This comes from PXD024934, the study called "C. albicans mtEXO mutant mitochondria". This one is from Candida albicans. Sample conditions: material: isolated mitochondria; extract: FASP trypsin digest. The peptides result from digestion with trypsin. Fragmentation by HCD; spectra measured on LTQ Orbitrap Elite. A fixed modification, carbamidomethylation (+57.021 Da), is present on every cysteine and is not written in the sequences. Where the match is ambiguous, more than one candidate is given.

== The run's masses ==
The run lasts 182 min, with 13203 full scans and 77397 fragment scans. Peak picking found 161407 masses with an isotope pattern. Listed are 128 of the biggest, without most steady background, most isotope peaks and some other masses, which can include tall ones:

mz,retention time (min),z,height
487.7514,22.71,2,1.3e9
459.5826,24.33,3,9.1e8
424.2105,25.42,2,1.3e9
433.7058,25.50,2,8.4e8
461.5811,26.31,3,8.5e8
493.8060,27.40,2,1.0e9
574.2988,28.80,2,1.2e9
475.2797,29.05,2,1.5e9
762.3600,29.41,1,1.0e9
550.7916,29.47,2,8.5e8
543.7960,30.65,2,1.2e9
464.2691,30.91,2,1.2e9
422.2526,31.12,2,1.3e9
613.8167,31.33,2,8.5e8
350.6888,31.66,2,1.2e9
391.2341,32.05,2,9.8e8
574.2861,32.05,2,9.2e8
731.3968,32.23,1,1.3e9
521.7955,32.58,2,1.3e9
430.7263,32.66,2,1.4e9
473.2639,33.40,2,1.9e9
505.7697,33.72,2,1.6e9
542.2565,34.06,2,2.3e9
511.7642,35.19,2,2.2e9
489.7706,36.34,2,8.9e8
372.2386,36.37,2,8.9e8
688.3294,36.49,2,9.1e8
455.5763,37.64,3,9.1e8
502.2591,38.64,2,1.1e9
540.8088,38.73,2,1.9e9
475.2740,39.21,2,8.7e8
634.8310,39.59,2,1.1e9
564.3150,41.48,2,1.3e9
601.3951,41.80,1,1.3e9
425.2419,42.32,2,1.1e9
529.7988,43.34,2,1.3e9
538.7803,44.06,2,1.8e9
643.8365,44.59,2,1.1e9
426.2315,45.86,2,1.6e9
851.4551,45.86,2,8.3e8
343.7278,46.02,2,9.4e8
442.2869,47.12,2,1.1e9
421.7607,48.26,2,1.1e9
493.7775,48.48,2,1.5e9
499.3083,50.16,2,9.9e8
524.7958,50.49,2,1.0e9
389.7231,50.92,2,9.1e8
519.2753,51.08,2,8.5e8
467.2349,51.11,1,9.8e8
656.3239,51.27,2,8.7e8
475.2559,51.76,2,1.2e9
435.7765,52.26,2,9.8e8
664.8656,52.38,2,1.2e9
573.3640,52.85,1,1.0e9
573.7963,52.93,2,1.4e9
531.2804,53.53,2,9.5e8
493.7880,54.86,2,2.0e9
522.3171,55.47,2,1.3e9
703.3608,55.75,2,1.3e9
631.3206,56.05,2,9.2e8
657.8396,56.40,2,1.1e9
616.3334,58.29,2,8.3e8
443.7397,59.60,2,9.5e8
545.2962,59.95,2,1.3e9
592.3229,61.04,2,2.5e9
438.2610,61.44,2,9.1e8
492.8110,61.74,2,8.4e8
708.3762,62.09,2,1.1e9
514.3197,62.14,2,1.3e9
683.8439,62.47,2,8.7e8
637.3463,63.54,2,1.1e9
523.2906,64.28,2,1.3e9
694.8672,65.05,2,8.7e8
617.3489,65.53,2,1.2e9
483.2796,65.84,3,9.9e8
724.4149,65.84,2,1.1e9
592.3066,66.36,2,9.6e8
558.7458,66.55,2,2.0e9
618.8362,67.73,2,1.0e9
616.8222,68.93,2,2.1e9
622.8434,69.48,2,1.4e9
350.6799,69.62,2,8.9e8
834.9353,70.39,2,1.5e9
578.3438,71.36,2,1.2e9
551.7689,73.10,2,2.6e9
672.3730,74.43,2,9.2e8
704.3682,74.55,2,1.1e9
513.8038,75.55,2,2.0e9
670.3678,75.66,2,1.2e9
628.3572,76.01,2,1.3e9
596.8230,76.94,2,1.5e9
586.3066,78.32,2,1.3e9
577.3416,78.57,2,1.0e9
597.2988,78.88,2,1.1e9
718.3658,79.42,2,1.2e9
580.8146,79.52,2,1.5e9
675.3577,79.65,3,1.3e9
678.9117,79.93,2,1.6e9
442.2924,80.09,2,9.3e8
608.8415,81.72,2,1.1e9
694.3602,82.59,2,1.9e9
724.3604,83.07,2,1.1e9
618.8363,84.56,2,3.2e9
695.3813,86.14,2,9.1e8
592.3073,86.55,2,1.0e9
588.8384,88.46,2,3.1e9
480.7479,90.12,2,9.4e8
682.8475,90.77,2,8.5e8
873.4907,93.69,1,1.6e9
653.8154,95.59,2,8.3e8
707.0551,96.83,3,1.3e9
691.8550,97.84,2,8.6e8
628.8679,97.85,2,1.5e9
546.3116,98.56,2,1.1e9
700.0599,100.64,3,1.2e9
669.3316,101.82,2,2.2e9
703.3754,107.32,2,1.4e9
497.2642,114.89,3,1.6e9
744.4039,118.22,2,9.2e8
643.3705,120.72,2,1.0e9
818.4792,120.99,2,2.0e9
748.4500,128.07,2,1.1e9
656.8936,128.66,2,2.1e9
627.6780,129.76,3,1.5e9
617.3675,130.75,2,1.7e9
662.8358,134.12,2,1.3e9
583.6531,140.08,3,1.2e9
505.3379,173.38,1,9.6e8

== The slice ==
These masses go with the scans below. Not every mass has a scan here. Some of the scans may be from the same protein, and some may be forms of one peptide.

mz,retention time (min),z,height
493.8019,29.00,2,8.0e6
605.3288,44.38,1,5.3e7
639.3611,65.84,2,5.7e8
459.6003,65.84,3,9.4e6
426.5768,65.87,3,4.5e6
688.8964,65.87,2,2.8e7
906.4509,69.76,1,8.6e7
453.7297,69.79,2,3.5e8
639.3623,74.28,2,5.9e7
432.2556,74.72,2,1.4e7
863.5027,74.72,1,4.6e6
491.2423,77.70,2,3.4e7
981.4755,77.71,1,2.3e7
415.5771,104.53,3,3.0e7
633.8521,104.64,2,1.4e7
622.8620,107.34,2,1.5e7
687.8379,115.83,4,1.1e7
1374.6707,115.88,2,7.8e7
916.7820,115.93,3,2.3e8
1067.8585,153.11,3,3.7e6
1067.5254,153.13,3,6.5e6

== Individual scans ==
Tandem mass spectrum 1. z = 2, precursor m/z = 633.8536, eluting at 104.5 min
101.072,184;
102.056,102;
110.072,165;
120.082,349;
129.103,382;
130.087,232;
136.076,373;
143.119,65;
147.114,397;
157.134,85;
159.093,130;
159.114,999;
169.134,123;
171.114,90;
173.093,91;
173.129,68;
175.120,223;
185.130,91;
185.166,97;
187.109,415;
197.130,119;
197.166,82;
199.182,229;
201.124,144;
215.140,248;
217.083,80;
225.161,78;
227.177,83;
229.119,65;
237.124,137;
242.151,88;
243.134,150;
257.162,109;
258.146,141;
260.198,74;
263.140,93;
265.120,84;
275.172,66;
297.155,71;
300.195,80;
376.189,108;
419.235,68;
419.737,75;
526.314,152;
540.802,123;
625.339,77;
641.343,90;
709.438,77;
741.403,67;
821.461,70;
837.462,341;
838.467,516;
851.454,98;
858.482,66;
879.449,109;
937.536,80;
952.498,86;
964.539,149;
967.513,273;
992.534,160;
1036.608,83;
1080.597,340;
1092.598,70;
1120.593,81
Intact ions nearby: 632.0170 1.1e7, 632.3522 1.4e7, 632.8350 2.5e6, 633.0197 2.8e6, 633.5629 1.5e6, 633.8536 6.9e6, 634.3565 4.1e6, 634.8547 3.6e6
Putative peptide: SVLEEISVLQK, carrying a sodium ion in place of a proton (+21.982 Da) at an undetermined site, fairly high
From: ATP synthase subunit d, mitochondrial (ATP7, Q59PV8)
Peak annotations: 159.114 a(2), 838.467 y(7), 187.109 b(2), 147.114 y(1), 129.103 y(1)-H2O, 1080.597 y(9), 967.513 y(8), 130.087 y(1)-NH3, 101.072 Q immonium, 992.534 b(9), 964.539 a(9), 258.146 y(2)-NH3, 540.802 y(9)++, 257.162 y(2)-H2O, 879.449 b(8), 102.056 E immonium, 851.454 a(8), 1120.593 b(10), 300.195 b(3), 625.339 prec-NH3++, 419.737 y(7)++, 1092.598 a(10), 275.172 y(2)

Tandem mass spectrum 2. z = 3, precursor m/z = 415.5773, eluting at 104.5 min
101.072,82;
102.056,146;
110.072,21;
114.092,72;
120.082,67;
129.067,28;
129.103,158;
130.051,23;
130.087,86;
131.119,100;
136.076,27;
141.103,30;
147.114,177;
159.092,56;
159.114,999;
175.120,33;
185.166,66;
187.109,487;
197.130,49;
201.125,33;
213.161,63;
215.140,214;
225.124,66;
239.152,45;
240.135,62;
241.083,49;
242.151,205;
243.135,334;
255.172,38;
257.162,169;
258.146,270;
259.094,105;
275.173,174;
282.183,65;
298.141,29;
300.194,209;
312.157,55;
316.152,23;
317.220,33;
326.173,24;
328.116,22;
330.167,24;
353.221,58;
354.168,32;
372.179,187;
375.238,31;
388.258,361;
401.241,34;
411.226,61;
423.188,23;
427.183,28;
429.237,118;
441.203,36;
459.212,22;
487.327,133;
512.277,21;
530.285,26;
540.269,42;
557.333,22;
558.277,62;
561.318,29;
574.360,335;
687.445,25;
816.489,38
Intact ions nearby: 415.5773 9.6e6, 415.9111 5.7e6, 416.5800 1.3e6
Against scan 1, the neutral mass is about 21.98 Da lighter. Recurring here: scan 1's b(2), b(3), y(1) and y(2). Moved by the same mass: scan 1's y(7) to 816.489.
Putative peptide: SVLEEISVLQK, high
From: ATP synthase subunit d, mitochondrial (ATP7, Q59PV8)
Peak annotations: 159.114 a(2), 187.109 b(2), 388.258 y(3), 574.360 y(5), 243.135 internal-LE, 258.146 y(2)-NH3, 215.140 internal-LE-CO, 300.194 b(3), 242.151 internal-LQ, 372.179 internal-LEE, 147.114 y(1), 275.173 y(2), 257.162 y(2)-H2O, 129.103 y(1)-H2O, 102.056 E immonium, 487.327 y(4), 429.237 b(4), 259.094 internal-EE, 130.087 y(1)-NH3, 101.072 Q immonium, 225.124 internal-LE-H2O, 185.166 internal-VL-CO, 282.183 b(3)-H2O, 213.161 internal-VL, 558.277 b(5), 411.226 b(4)-H2O, 312.157 internal-EIS-H2O, 241.083 internal-EE-H2O, 540.269 b(5)-H2O, 816.489 y(7), 401.241 a(4), 201.125 internal-IS, 354.168 internal-LEE-H2O, 530.285 a(5), 687.445 y(6), 330.167 internal-EIS, 557.333 y(5)-NH3, 459.212 internal-EEIS

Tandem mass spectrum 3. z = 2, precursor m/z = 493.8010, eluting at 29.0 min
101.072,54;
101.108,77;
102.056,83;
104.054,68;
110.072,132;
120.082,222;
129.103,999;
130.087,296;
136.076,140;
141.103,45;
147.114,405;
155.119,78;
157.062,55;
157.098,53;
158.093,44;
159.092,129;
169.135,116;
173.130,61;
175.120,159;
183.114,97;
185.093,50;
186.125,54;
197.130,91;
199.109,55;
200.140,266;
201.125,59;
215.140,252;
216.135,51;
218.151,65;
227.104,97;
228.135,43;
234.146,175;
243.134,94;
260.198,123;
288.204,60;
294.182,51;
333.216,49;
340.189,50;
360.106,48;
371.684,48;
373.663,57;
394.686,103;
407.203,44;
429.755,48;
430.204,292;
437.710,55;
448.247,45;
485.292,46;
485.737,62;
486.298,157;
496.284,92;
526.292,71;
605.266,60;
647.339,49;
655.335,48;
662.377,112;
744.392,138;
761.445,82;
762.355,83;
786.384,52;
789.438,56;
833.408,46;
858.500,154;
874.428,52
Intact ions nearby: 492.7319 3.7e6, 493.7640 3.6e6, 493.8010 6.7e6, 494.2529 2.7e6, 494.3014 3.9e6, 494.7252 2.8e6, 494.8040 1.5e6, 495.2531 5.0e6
Putative peptide: KPVTIDVSK, high
From: ATP synthase subunit d, mitochondrial (ATP7, Q59PV8)
Peak annotations: 129.103 y(1)-H2O, 147.114 y(1), 130.087 y(1)-NH3, 234.146 y(2), 858.500 y(8), 662.377 y(6), 761.445 y(7), 101.108 a(1), 526.292 internal-PVTID, 216.135 y(2)-H2O, 333.216 y(3), 429.755 y(8)++, 485.292 prec-NH3++, 448.247 y(4)

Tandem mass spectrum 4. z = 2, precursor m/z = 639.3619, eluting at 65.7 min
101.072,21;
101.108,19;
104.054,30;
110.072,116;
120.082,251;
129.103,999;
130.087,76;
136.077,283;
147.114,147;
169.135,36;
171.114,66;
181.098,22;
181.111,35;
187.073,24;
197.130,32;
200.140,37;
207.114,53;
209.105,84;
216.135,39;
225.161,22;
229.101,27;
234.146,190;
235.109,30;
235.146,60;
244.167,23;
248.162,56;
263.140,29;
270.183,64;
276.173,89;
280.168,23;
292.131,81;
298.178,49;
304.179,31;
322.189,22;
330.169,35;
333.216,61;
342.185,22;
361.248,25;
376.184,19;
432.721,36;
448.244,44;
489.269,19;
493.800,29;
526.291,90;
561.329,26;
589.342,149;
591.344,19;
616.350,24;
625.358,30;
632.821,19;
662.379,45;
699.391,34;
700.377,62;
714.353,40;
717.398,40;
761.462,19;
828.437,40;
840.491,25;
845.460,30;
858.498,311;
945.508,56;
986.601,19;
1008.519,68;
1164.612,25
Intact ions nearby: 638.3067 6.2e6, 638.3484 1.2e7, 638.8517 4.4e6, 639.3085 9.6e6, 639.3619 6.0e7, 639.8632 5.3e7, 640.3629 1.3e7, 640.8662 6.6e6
Relative to scan 3, this peptide measures about 291.12 Da heavier. Recurring here: that scan's y(1), y(2), y(3), y(4), y(6) and y(8).
Putative peptide: SGFKPVTIDVSK, high
From: ATP synthase subunit d, mitochondrial (ATP7, Q59PV8)
Peak annotations: 129.103 y(1)-H2O, 858.498 y(8), 120.082 F immonium, 234.146 y(2), 147.114 y(1), 526.291 internal-PVTID, 292.131 b(3), 130.087 y(1)-NH3, 700.377 b(7)-NH3, 333.216 y(3), 945.508 b(9), 298.178 internal-PVT, 662.379 y(6), 448.244 y(4), 717.398 b(7), 216.135 y(2)-H2O, 330.169 internal-TID, 699.391 b(7)-H2O, 625.358 internal-PVTIDV, 493.800 y(9)++, 561.329 y(5), 840.491 y(8)-H2O, 616.350 b(6), 280.168 internal-PVT-H2O, 101.108 K immonium, 986.601 y(9)

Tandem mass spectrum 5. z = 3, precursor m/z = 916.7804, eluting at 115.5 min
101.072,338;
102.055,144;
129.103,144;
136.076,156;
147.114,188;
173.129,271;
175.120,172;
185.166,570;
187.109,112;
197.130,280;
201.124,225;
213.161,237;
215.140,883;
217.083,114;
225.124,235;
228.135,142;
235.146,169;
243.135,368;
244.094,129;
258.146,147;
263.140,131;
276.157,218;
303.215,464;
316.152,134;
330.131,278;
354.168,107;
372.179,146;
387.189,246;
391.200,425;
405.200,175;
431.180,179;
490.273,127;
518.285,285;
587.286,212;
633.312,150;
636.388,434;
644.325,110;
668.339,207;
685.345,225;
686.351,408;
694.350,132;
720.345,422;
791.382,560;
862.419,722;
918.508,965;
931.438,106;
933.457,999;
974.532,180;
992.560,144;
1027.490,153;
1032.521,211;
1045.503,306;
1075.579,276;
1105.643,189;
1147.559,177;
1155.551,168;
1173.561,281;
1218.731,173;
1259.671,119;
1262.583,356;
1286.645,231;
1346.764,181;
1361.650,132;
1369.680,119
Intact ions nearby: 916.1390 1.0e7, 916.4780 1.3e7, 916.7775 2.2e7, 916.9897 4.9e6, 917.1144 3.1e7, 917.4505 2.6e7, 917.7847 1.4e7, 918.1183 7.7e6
Putative peptide: EIESARPFDQLTVDDVAAASDLEEK, high
From: ATP synthase subunit d, mitochondrial (ATP7, Q59PV8)
Peak annotations: 933.457 y(9), 215.140 a(2), 862.419 y(8), 791.382 y(7), 720.345 y(6), 686.351 b(6), 243.135 b(2), 1262.583 y(12), 101.072 Q immonium, 1045.503 b(9), 518.285 y(4), 1173.561 b(10), 330.131 internal-VDD, 173.129 internal-TV-CO, 387.189 y(3)-H2O, 225.124 b(2)-H2O, 1286.645 b(11), 685.345 b(12)-H2O++, 201.124 internal-TV, 276.157 y(2), 587.286 b(10)++, 1032.521 y(10), 668.339 b(6)-H2O, 147.114 y(1), 431.180 internal-TVDD, 1147.559 y(11), 405.200 y(3), 1155.551 b(10)-H2O, 1027.490 b(9)-H2O, 633.312 y(5), 258.146 y(2)-H2O, 372.179 b(3), 129.103 y(1)-H2O, 102.055 a(1), 316.152 internal-TVD, 694.350 b(12)++, 1361.650 y(13), 244.094 internal-DQ, 1369.680 b(12)-H2O, 217.083 internal-ES, 354.168 b(3)-H2O

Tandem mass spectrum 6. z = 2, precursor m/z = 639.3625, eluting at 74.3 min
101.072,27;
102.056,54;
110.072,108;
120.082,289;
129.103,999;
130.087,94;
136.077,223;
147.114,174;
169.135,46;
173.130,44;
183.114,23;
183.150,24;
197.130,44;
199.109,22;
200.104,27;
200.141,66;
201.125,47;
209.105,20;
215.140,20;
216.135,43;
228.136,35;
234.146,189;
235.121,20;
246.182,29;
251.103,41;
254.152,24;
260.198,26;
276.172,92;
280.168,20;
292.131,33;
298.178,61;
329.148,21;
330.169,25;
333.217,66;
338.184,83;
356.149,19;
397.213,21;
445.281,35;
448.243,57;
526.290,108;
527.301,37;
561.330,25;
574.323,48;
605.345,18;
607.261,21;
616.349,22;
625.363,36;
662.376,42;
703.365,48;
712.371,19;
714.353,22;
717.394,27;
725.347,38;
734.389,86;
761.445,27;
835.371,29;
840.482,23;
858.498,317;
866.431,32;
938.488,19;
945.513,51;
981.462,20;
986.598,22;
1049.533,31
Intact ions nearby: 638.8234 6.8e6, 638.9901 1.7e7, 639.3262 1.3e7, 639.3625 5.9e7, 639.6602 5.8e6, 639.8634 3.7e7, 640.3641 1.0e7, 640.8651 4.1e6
Same precursor as scan 4, but 9 min later. Recurring here: scan 4's y(1), y(2), y(3), y(4), y(5), y(6), y(8) and y(9).
Putative peptide: SGFKPVTIDVSK, high
From: ATP synthase subunit d, mitochondrial (ATP7, Q59PV8)
Peak annotations: 129.103 y(1)-H2O, 858.498 y(8), 120.082 F immonium, 234.146 y(2), 147.114 y(1), 526.290 internal-PVTID, 130.087 y(1)-NH3, 333.217 y(3), 298.178 internal-PVT, 448.243 y(4), 945.513 b(9), 216.135 y(2)-H2O, 662.376 y(6), 625.363 internal-PVTIDV, 292.131 b(3), 717.394 b(7), 761.445 y(7), 561.330 y(5), 330.169 internal-TID, 840.482 y(8)-H2O, 616.349 b(6), 986.598 y(9), 280.168 internal-PVT-H2O

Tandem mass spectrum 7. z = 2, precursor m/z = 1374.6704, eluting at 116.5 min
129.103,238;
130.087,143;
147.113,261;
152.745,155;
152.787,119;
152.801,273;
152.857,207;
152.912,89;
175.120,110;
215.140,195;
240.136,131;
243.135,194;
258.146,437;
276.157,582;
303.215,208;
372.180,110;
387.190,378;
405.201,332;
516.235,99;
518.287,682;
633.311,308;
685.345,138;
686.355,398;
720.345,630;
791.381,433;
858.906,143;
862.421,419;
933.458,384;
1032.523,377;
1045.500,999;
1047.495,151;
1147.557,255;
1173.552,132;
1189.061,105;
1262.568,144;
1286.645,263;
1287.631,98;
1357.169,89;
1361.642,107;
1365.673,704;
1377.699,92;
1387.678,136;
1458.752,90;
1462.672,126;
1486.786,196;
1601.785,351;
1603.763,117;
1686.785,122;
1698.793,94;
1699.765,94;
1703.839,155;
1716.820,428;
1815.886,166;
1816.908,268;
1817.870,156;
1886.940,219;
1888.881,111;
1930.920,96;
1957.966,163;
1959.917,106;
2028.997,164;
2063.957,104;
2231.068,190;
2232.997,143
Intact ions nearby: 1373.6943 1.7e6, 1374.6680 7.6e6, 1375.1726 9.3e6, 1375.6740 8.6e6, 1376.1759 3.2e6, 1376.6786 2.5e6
The same neutral mass as scan 5, at another charge. Shared peaks include scan 5's y(6), y(7), y(8), y(9), y(10), y(11), y(12) and y(13).
Putative peptide: EIESARPFDQLTVDDVAAASDLEEK, high
From: ATP synthase subunit d, mitochondrial (ATP7, Q59PV8)
Peak annotations: 1045.500 b(9), 1365.673 prec-H2O++, 518.287 y(4), 720.345 y(6), 276.157 y(2), 258.146 y(2)-H2O, 791.381 y(7), 1716.820 b(15), 862.421 y(8), 686.355 b(6), 933.458 y(9), 387.190 y(3)-H2O, 1032.523 y(10), 1601.785 b(14), 405.201 y(3), 633.311 y(5), 1286.645 b(11), 147.113 y(1), 1147.557 y(11), 129.103 y(1)-H2O, 1886.940 b(17), 215.140 a(2), 243.135 b(2), 2231.068 b(21), 1815.886 b(16), 2028.997 b(19), 1957.966 b(18), 1703.839 y(16), 1262.568 y(12), 858.906 b(15)++, 130.087 y(1)-NH3, 685.345 b(12)-H2O++, 1387.678 b(12), 1173.552 b(10), 372.180 b(3), 1361.642 y(13), 1699.765 b(15)-NH3, 1698.793 b(15)-H2O

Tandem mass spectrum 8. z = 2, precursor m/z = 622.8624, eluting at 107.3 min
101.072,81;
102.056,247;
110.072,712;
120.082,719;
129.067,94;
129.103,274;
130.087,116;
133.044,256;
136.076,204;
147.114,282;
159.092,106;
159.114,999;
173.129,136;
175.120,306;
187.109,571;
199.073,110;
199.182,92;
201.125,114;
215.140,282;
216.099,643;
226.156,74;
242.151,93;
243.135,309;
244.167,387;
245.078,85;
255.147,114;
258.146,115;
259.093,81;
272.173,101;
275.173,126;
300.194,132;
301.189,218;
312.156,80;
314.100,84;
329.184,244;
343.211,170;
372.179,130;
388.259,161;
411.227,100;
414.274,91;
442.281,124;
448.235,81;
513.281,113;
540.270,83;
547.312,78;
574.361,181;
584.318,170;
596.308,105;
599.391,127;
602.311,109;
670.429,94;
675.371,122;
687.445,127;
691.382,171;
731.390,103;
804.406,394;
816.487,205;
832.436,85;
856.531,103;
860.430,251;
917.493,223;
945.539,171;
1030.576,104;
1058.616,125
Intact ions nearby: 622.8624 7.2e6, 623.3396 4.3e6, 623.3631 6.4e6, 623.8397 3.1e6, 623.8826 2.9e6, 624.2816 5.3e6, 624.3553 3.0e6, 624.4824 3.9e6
The same neutral mass as scan 2, at another charge, but 3 min later. Shared peaks include that scan's b(2), b(3), y(1), y(2), y(3), y(5), y(6) and y(7).
Putative peptide: SVLEEISVLQK, high
From: ATP synthase subunit d, mitochondrial (ATP7, Q59PV8)
Peak annotations: 159.114 a(2), 187.109 b(2), 147.114 y(1), 129.103 y(1)-H2O, 102.056 E immonium, 816.487 y(7), 574.361 y(5), 945.539 y(8), 388.259 y(3), 300.194 b(3), 372.179 internal-LEE, 687.445 y(6), 275.173 y(2), 1058.616 y(9), 130.087 y(1)-NH3, 258.146 y(2)-NH3, 411.227 b(4)-H2O, 540.270 b(5)-H2O, 101.072 Q immonium

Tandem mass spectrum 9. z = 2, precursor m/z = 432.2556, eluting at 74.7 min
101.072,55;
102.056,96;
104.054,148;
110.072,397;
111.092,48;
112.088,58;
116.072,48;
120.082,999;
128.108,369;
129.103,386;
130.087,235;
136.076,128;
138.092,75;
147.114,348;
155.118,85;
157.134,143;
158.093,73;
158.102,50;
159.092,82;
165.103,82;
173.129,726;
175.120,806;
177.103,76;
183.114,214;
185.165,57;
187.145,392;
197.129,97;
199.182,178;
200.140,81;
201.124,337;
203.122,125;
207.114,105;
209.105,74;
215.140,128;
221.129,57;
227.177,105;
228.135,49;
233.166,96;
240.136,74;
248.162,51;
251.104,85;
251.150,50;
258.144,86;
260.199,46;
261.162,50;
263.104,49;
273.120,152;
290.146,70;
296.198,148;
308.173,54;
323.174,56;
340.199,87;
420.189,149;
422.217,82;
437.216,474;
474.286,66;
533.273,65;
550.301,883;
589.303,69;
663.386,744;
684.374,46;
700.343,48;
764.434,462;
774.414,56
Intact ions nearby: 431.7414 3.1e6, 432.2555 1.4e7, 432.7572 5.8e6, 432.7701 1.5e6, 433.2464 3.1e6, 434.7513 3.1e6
Putative peptide: VTILFDR, high
From: RRM domain-containing protein (CAALFM_C209650WA, A0A1D8PIF0)
Peak annotations: 120.082 F immonium, 550.301 y(4), 175.120 y(1), 663.386 y(5), 173.129 a(2), 437.216 y(3), 764.434 y(6), 187.145 internal-TI-CO, 201.124 b(2), 183.114 b(2)-H2O, 199.182 internal-IL-CO, 273.120 y(2)-NH3, 420.189 y(3)-NH3, 296.198 b(3)-H2O, 215.140 internal-TI, 227.177 internal-IL, 197.129 internal-TI-H2O, 233.166 internal-LF-CO, 158.093 y(1)-NH3, 290.146 y(2), 533.273 y(4)-NH3, 112.088 R-NH3 immonium, 261.162 internal-LF, 263.104 internal-FD

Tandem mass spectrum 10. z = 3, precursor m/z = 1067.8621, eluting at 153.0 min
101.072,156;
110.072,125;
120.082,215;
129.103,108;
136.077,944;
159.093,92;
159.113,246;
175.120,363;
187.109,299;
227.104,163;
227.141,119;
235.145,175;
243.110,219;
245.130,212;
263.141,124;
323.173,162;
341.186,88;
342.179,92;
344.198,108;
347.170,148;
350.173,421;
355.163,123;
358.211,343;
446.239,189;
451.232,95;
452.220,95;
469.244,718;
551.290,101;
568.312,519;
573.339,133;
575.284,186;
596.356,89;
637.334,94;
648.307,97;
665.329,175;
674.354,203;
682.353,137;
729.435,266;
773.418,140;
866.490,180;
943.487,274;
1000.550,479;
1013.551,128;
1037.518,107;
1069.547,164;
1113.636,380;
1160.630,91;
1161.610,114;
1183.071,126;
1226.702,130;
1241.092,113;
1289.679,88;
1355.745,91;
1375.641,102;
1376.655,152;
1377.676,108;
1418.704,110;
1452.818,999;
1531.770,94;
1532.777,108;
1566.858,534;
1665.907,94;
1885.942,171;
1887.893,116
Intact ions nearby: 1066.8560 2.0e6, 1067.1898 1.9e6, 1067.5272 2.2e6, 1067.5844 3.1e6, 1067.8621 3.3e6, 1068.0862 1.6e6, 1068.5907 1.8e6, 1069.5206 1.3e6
Putative peptide: SVYVGNVDYQSTPEQLEEFFHGVGVIER with an M+3 precursor, fairly high
From: RRM domain-containing protein (CAALFM_C209650WA, A0A1D8PIF0)
Peak annotations: 136.077 Y immonium, 350.173 b(3), 175.120 y(1), 187.109 b(2), 943.487 y(16)++, 729.435 y(7), 159.113 a(2), 120.082 F immonium, 866.490 y(8), 1885.942 y(16), 101.072 Q immonium, 573.339 y(5), 1013.551 y(9), 1183.071 y(20)++, 110.072 H immonium, 355.163 internal-PEQ, 1418.704 y(12), 1532.777 y(13) 13C, 1037.518 y(18)++, 1375.641 y(24)++, 1531.770 y(13), 1160.630 y(10), 1289.679 y(11)

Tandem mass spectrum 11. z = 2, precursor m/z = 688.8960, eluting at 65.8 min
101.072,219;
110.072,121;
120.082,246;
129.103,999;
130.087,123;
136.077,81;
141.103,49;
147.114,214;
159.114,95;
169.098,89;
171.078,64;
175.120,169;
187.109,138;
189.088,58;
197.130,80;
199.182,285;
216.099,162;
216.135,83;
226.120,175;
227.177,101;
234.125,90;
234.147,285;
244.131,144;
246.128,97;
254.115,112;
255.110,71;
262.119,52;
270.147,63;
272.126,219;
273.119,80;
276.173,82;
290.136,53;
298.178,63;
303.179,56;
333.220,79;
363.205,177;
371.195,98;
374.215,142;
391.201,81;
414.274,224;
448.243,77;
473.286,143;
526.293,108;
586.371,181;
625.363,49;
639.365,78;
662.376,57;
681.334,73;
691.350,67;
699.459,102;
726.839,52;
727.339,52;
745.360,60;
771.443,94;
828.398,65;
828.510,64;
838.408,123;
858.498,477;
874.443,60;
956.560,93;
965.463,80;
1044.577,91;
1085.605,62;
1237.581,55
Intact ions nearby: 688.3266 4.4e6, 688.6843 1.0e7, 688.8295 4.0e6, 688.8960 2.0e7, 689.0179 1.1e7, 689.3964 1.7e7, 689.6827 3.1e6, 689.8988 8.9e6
Compared with scan 6, the neutral mass is about 99.07 Da heavier. The peaks in common include scan 6's y(1), y(2), y(4), y(6) and y(8). Shifted by that mass: scan 6's b(3) to 391.201 (b(4) here), b(9) to 1044.577 (b(10) here).
Putative peptide: VSGFKPVTIDVSK, high
From: ATP synthase subunit d, mitochondrial (ATP7, Q59PV8)
Peak annotations: 129.103 y(1)-H2O, 858.498 y(8), 234.147 y(2), 120.082 F immonium, 147.114 y(1), 363.205 a(4), 226.120 b(3)-H2O, 244.131 b(3), 187.109 b(2), 130.087 y(1)-NH3, 526.293 internal-PVTID, 159.114 a(2), 1044.577 b(10), 169.098 b(2)-H2O, 216.135 a(3), 391.201 b(4), 639.365 y(12)++, 448.243 y(4), 298.178 internal-PVT, 662.376 y(6), 625.363 internal-PVTIDV

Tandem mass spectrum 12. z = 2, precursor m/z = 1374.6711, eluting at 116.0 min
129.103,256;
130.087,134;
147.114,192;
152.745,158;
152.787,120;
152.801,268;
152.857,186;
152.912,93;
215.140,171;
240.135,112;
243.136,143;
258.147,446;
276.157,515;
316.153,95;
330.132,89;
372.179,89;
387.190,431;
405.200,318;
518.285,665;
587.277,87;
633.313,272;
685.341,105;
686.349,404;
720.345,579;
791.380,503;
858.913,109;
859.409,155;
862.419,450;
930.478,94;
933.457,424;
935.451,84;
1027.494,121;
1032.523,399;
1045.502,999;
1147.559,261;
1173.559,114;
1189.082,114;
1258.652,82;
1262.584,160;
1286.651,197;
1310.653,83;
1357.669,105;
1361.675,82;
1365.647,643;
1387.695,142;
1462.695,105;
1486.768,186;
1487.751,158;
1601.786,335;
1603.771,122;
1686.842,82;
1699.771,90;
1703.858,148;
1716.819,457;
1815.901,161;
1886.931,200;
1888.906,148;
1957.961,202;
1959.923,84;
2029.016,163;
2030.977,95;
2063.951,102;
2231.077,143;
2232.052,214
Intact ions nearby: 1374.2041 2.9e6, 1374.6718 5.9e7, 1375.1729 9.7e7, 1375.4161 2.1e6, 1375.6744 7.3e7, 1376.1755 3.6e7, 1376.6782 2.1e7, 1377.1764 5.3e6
Same precursor as scan 7. Shared peaks include that scan's y(6), y(7), y(8), y(9), y(10), y(11), y(12) and y(16).
Putative peptide: EIESARPFDQLTVDDVAAASDLEEK, high
From: ATP synthase subunit d, mitochondrial (ATP7, Q59PV8)
Peak annotations: 1045.502 b(9), 518.285 y(4), 720.345 y(6), 276.157 y(2), 791.380 y(7), 1716.819 b(15), 862.419 y(8), 258.147 y(2)-H2O, 387.190 y(3)-H2O, 933.457 y(9), 686.349 b(6), 1032.523 y(10), 1601.786 b(14), 405.200 y(3), 633.313 y(5), 1147.559 y(11), 129.103 y(1)-H2O, 1957.961 b(18), 1886.931 b(17), 1286.651 b(11), 147.114 y(1), 1486.768 b(13), 215.140 a(2), 2029.016 b(19), 1815.901 b(16), 1262.584 y(12), 859.409 b(15)++ 13C, 1703.858 y(16), 243.136 b(2), 2231.077 b(21), 1387.695 b(12), 130.087 y(1)-NH3, 1027.494 b(9)-H2O, 1173.559 b(10), 1189.082 y(22)++, 858.913 b(15)++, 1462.695 y(14), 685.341 b(12)-H2O++, 316.153 internal-TVD, 930.478 b(8), 1699.771 b(15)-NH3, 372.179 b(3), 330.132 internal-VDD, 935.451 b(17)-NH3++, 1258.652 a(11)

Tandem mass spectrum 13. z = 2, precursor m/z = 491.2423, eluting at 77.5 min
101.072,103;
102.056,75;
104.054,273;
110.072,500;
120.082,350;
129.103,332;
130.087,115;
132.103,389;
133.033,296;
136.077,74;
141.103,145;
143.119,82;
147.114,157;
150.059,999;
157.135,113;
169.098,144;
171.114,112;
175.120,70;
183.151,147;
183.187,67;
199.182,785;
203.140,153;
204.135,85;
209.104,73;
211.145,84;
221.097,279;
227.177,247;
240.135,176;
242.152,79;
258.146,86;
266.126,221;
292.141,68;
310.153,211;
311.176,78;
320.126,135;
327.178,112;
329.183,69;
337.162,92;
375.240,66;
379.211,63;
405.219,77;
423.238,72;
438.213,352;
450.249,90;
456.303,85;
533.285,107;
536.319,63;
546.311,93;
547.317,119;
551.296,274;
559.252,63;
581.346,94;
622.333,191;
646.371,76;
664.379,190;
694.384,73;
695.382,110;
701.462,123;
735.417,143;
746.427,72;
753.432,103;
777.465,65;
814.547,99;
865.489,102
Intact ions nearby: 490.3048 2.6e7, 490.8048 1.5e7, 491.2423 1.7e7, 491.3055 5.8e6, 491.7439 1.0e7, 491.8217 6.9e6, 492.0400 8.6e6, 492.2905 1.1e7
Putative peptide: EKFGDLAAM, high
From: ATP synthase subunit d, mitochondrial (ATP7, Q59PV8)
Peak annotations: 150.059 y(1), 120.082 F immonium, 221.097 y(2), 104.054 M immonium, 240.135 b(2)-H2O, 320.126 internal-FGD, 337.162 b(6)-NH3++, 258.146 b(2), 405.219 b(3), 102.056 a(1), 559.252 b(5)-H2O

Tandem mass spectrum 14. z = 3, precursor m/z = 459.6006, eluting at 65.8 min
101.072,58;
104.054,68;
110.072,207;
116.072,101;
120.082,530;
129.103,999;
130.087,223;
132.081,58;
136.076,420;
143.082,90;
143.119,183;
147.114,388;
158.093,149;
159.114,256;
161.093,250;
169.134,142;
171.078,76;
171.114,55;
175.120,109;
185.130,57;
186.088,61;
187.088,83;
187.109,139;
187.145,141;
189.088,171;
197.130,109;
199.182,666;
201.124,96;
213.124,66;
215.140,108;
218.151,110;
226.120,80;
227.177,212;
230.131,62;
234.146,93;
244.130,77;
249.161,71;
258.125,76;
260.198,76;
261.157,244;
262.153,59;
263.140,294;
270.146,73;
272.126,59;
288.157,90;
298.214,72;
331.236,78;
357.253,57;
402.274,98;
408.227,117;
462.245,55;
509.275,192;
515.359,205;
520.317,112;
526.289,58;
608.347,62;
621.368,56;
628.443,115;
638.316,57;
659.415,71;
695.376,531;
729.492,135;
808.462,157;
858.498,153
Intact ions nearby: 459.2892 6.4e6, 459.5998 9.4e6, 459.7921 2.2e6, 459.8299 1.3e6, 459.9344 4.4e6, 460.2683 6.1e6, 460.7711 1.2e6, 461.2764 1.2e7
The same neutral mass as scan 11, at another charge and at about the same time. Recurring here: that scan's b(2), b(3), y(1), y(2) and y(8).
Putative peptide: VSGFKPVTIDVSK, medium
From: ATP synthase subunit d, mitochondrial (ATP7, Q59PV8), if the peptide is right
Peak annotations: 129.103 y(1)-H2O, 120.082 F immonium, 147.114 y(1), 159.114 a(2), 130.087 y(1)-NH3, 858.498 y(8), 187.109 b(2), 234.146 y(2), 226.120 b(3)-H2O, 244.130 b(3)

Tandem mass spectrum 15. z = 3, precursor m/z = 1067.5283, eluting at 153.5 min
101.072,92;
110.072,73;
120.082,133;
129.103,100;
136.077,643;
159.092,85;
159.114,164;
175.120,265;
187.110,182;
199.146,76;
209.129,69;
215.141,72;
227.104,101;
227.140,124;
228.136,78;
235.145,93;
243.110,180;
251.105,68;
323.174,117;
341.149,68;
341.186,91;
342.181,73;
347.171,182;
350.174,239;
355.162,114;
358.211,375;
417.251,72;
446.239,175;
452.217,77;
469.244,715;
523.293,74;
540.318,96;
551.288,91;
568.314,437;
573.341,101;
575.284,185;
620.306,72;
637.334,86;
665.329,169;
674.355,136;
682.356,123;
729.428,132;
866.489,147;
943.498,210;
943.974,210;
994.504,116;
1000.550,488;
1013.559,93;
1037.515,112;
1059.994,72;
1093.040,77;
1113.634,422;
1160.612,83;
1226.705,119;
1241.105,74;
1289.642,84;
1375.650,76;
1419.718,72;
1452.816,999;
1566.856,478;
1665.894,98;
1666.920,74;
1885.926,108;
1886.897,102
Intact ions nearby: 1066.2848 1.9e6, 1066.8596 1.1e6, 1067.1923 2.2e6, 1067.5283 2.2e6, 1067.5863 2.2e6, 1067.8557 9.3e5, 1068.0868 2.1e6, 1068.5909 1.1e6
Putative peptide: SVYVGNVDYQSTPEQLEEFFHGVGVIER with an M+2 precursor, fairly high; alternatively SVYVGNVDYQSTPEQ[Deamidated]LEEFFHGVGVIER with an M+1 precursor, very low
Deamidation and a 13C precursor both add about 1 Da.
From: RRM domain-containing protein (CAALFM_C209650WA, A0A1D8PIF0)
Peak annotations (top candidate): 136.077 Y immonium, 175.120 y(1), 350.174 b(3), 943.498 y(16)++, 187.110 b(2), 159.114 a(2), 866.489 y(8), 120.082 F immonium, 729.428 y(7), 355.162 internal-PEQ, 1037.515 y(18)++, 1885.926 y(16), 573.341 y(5), 1013.559 y(9), 101.072 Q immonium, 1289.642 y(11), 1160.612 y(10), 1093.040 y(19)-NH3++, 1375.650 y(24)++, 110.072 H immonium, 620.306 b(6), 417.251 y(3), 209.129 y(3)++

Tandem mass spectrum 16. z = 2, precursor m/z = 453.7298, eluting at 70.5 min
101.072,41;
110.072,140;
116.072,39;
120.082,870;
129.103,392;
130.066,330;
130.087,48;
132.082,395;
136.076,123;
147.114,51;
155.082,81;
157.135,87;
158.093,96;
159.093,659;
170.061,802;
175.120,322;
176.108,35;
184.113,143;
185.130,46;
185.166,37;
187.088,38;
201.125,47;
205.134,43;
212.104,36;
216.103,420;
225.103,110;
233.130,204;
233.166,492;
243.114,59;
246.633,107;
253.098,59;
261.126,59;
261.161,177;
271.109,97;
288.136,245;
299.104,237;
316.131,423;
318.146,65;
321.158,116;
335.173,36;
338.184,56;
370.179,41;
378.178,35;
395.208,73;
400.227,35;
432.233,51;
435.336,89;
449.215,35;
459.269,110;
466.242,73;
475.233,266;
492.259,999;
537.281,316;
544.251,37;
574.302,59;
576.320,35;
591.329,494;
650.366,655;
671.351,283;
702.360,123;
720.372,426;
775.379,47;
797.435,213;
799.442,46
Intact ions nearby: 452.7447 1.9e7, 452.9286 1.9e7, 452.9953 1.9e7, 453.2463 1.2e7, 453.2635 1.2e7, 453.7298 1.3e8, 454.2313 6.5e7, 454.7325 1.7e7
Putative peptide: WEVPGYR, high
From: ATP synthase subunit d, mitochondrial (ATP7, Q59PV8)
Peak annotations: 492.259 y(4), 159.093 W immonium, 591.329 y(5), 720.372 y(6), 316.131 b(2), 175.120 y(1), 475.233 y(4)-NH3, 288.136 a(2), 136.076 Y immonium, 702.360 y(6)-H2O, 321.158 y(2)-NH3, 246.633 y(4)++, 158.093 y(1)-NH3, 395.208 y(3), 318.146 internal-PGY, 574.302 y(5)-NH3, 338.184 y(2), 378.178 y(3)-NH3

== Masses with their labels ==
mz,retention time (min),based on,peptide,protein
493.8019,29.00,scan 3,KPVTIDVSK,ATP7
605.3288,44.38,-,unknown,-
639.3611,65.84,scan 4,SGFKPVTIDVSK,ATP7
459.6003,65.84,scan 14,VSGFKPVTIDVSK (uncertain),"ATP7, if the peptide is right"
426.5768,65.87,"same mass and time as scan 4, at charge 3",SGFKPVTIDVSK,ATP7
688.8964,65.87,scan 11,VSGFKPVTIDVSK,ATP7
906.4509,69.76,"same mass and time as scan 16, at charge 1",WEVPGYR,ATP7
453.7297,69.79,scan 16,WEVPGYR,ATP7
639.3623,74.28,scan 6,SGFKPVTIDVSK,ATP7
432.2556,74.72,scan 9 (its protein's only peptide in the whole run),VTILFDR,RRM domain-containing protein (A0A1D8PIF0) (rests on one peptide)
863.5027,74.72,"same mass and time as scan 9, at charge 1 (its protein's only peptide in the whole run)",VTILFDR,RRM domain-containing protein (A0A1D8PIF0) (rests on one peptide)
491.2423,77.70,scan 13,EKFGDLAAM,ATP7
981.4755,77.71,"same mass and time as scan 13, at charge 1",EKFGDLAAM,ATP7
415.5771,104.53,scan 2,SVLEEISVLQK,ATP7
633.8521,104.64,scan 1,SVLEEISVLQK with a sodium ion in place of a proton (+21.982 Da); the site is not settled,ATP7
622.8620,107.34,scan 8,SVLEEISVLQK,ATP7
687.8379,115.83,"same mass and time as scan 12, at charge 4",EIESARPFDQLTVDDVAAASDLEEK,ATP7
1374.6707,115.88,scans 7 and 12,EIESARPFDQLTVDDVAAASDLEEK,ATP7
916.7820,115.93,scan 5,EIESARPFDQLTVDDVAAASDLEEK,ATP7
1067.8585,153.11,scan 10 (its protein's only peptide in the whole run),SVYVGNVDYQSTPEQLEEFFHGVGVIER with an M+3 precursor,RRM domain-containing protein (A0A1D8PIF0) (rests on one peptide)
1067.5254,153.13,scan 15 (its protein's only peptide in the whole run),SVYVGNVDYQSTPEQLEEFFHGVGVIER with an M+2 precursor,RRM domain-containing protein (A0A1D8PIF0) (rests on one peptide)

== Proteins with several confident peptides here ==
- Scans 1, 2, 3, 4, 5, 6, 7, 8, 11, 12, 13 and 16: 7 peptides of ATP synthase subunit d, mitochondrial (ATP7, Q59PV8). These scans cover residues 77-89, 111-121, 125-149 and 159-174 of its 174 residues. Scan 14 may belong here too.
- Scans 9, 10 and 15: 2 peptides of RRM domain-containing protein (CAALFM_C209650WA, A0A1D8PIF0). These scans cover residues 29-63 of its 163 residues.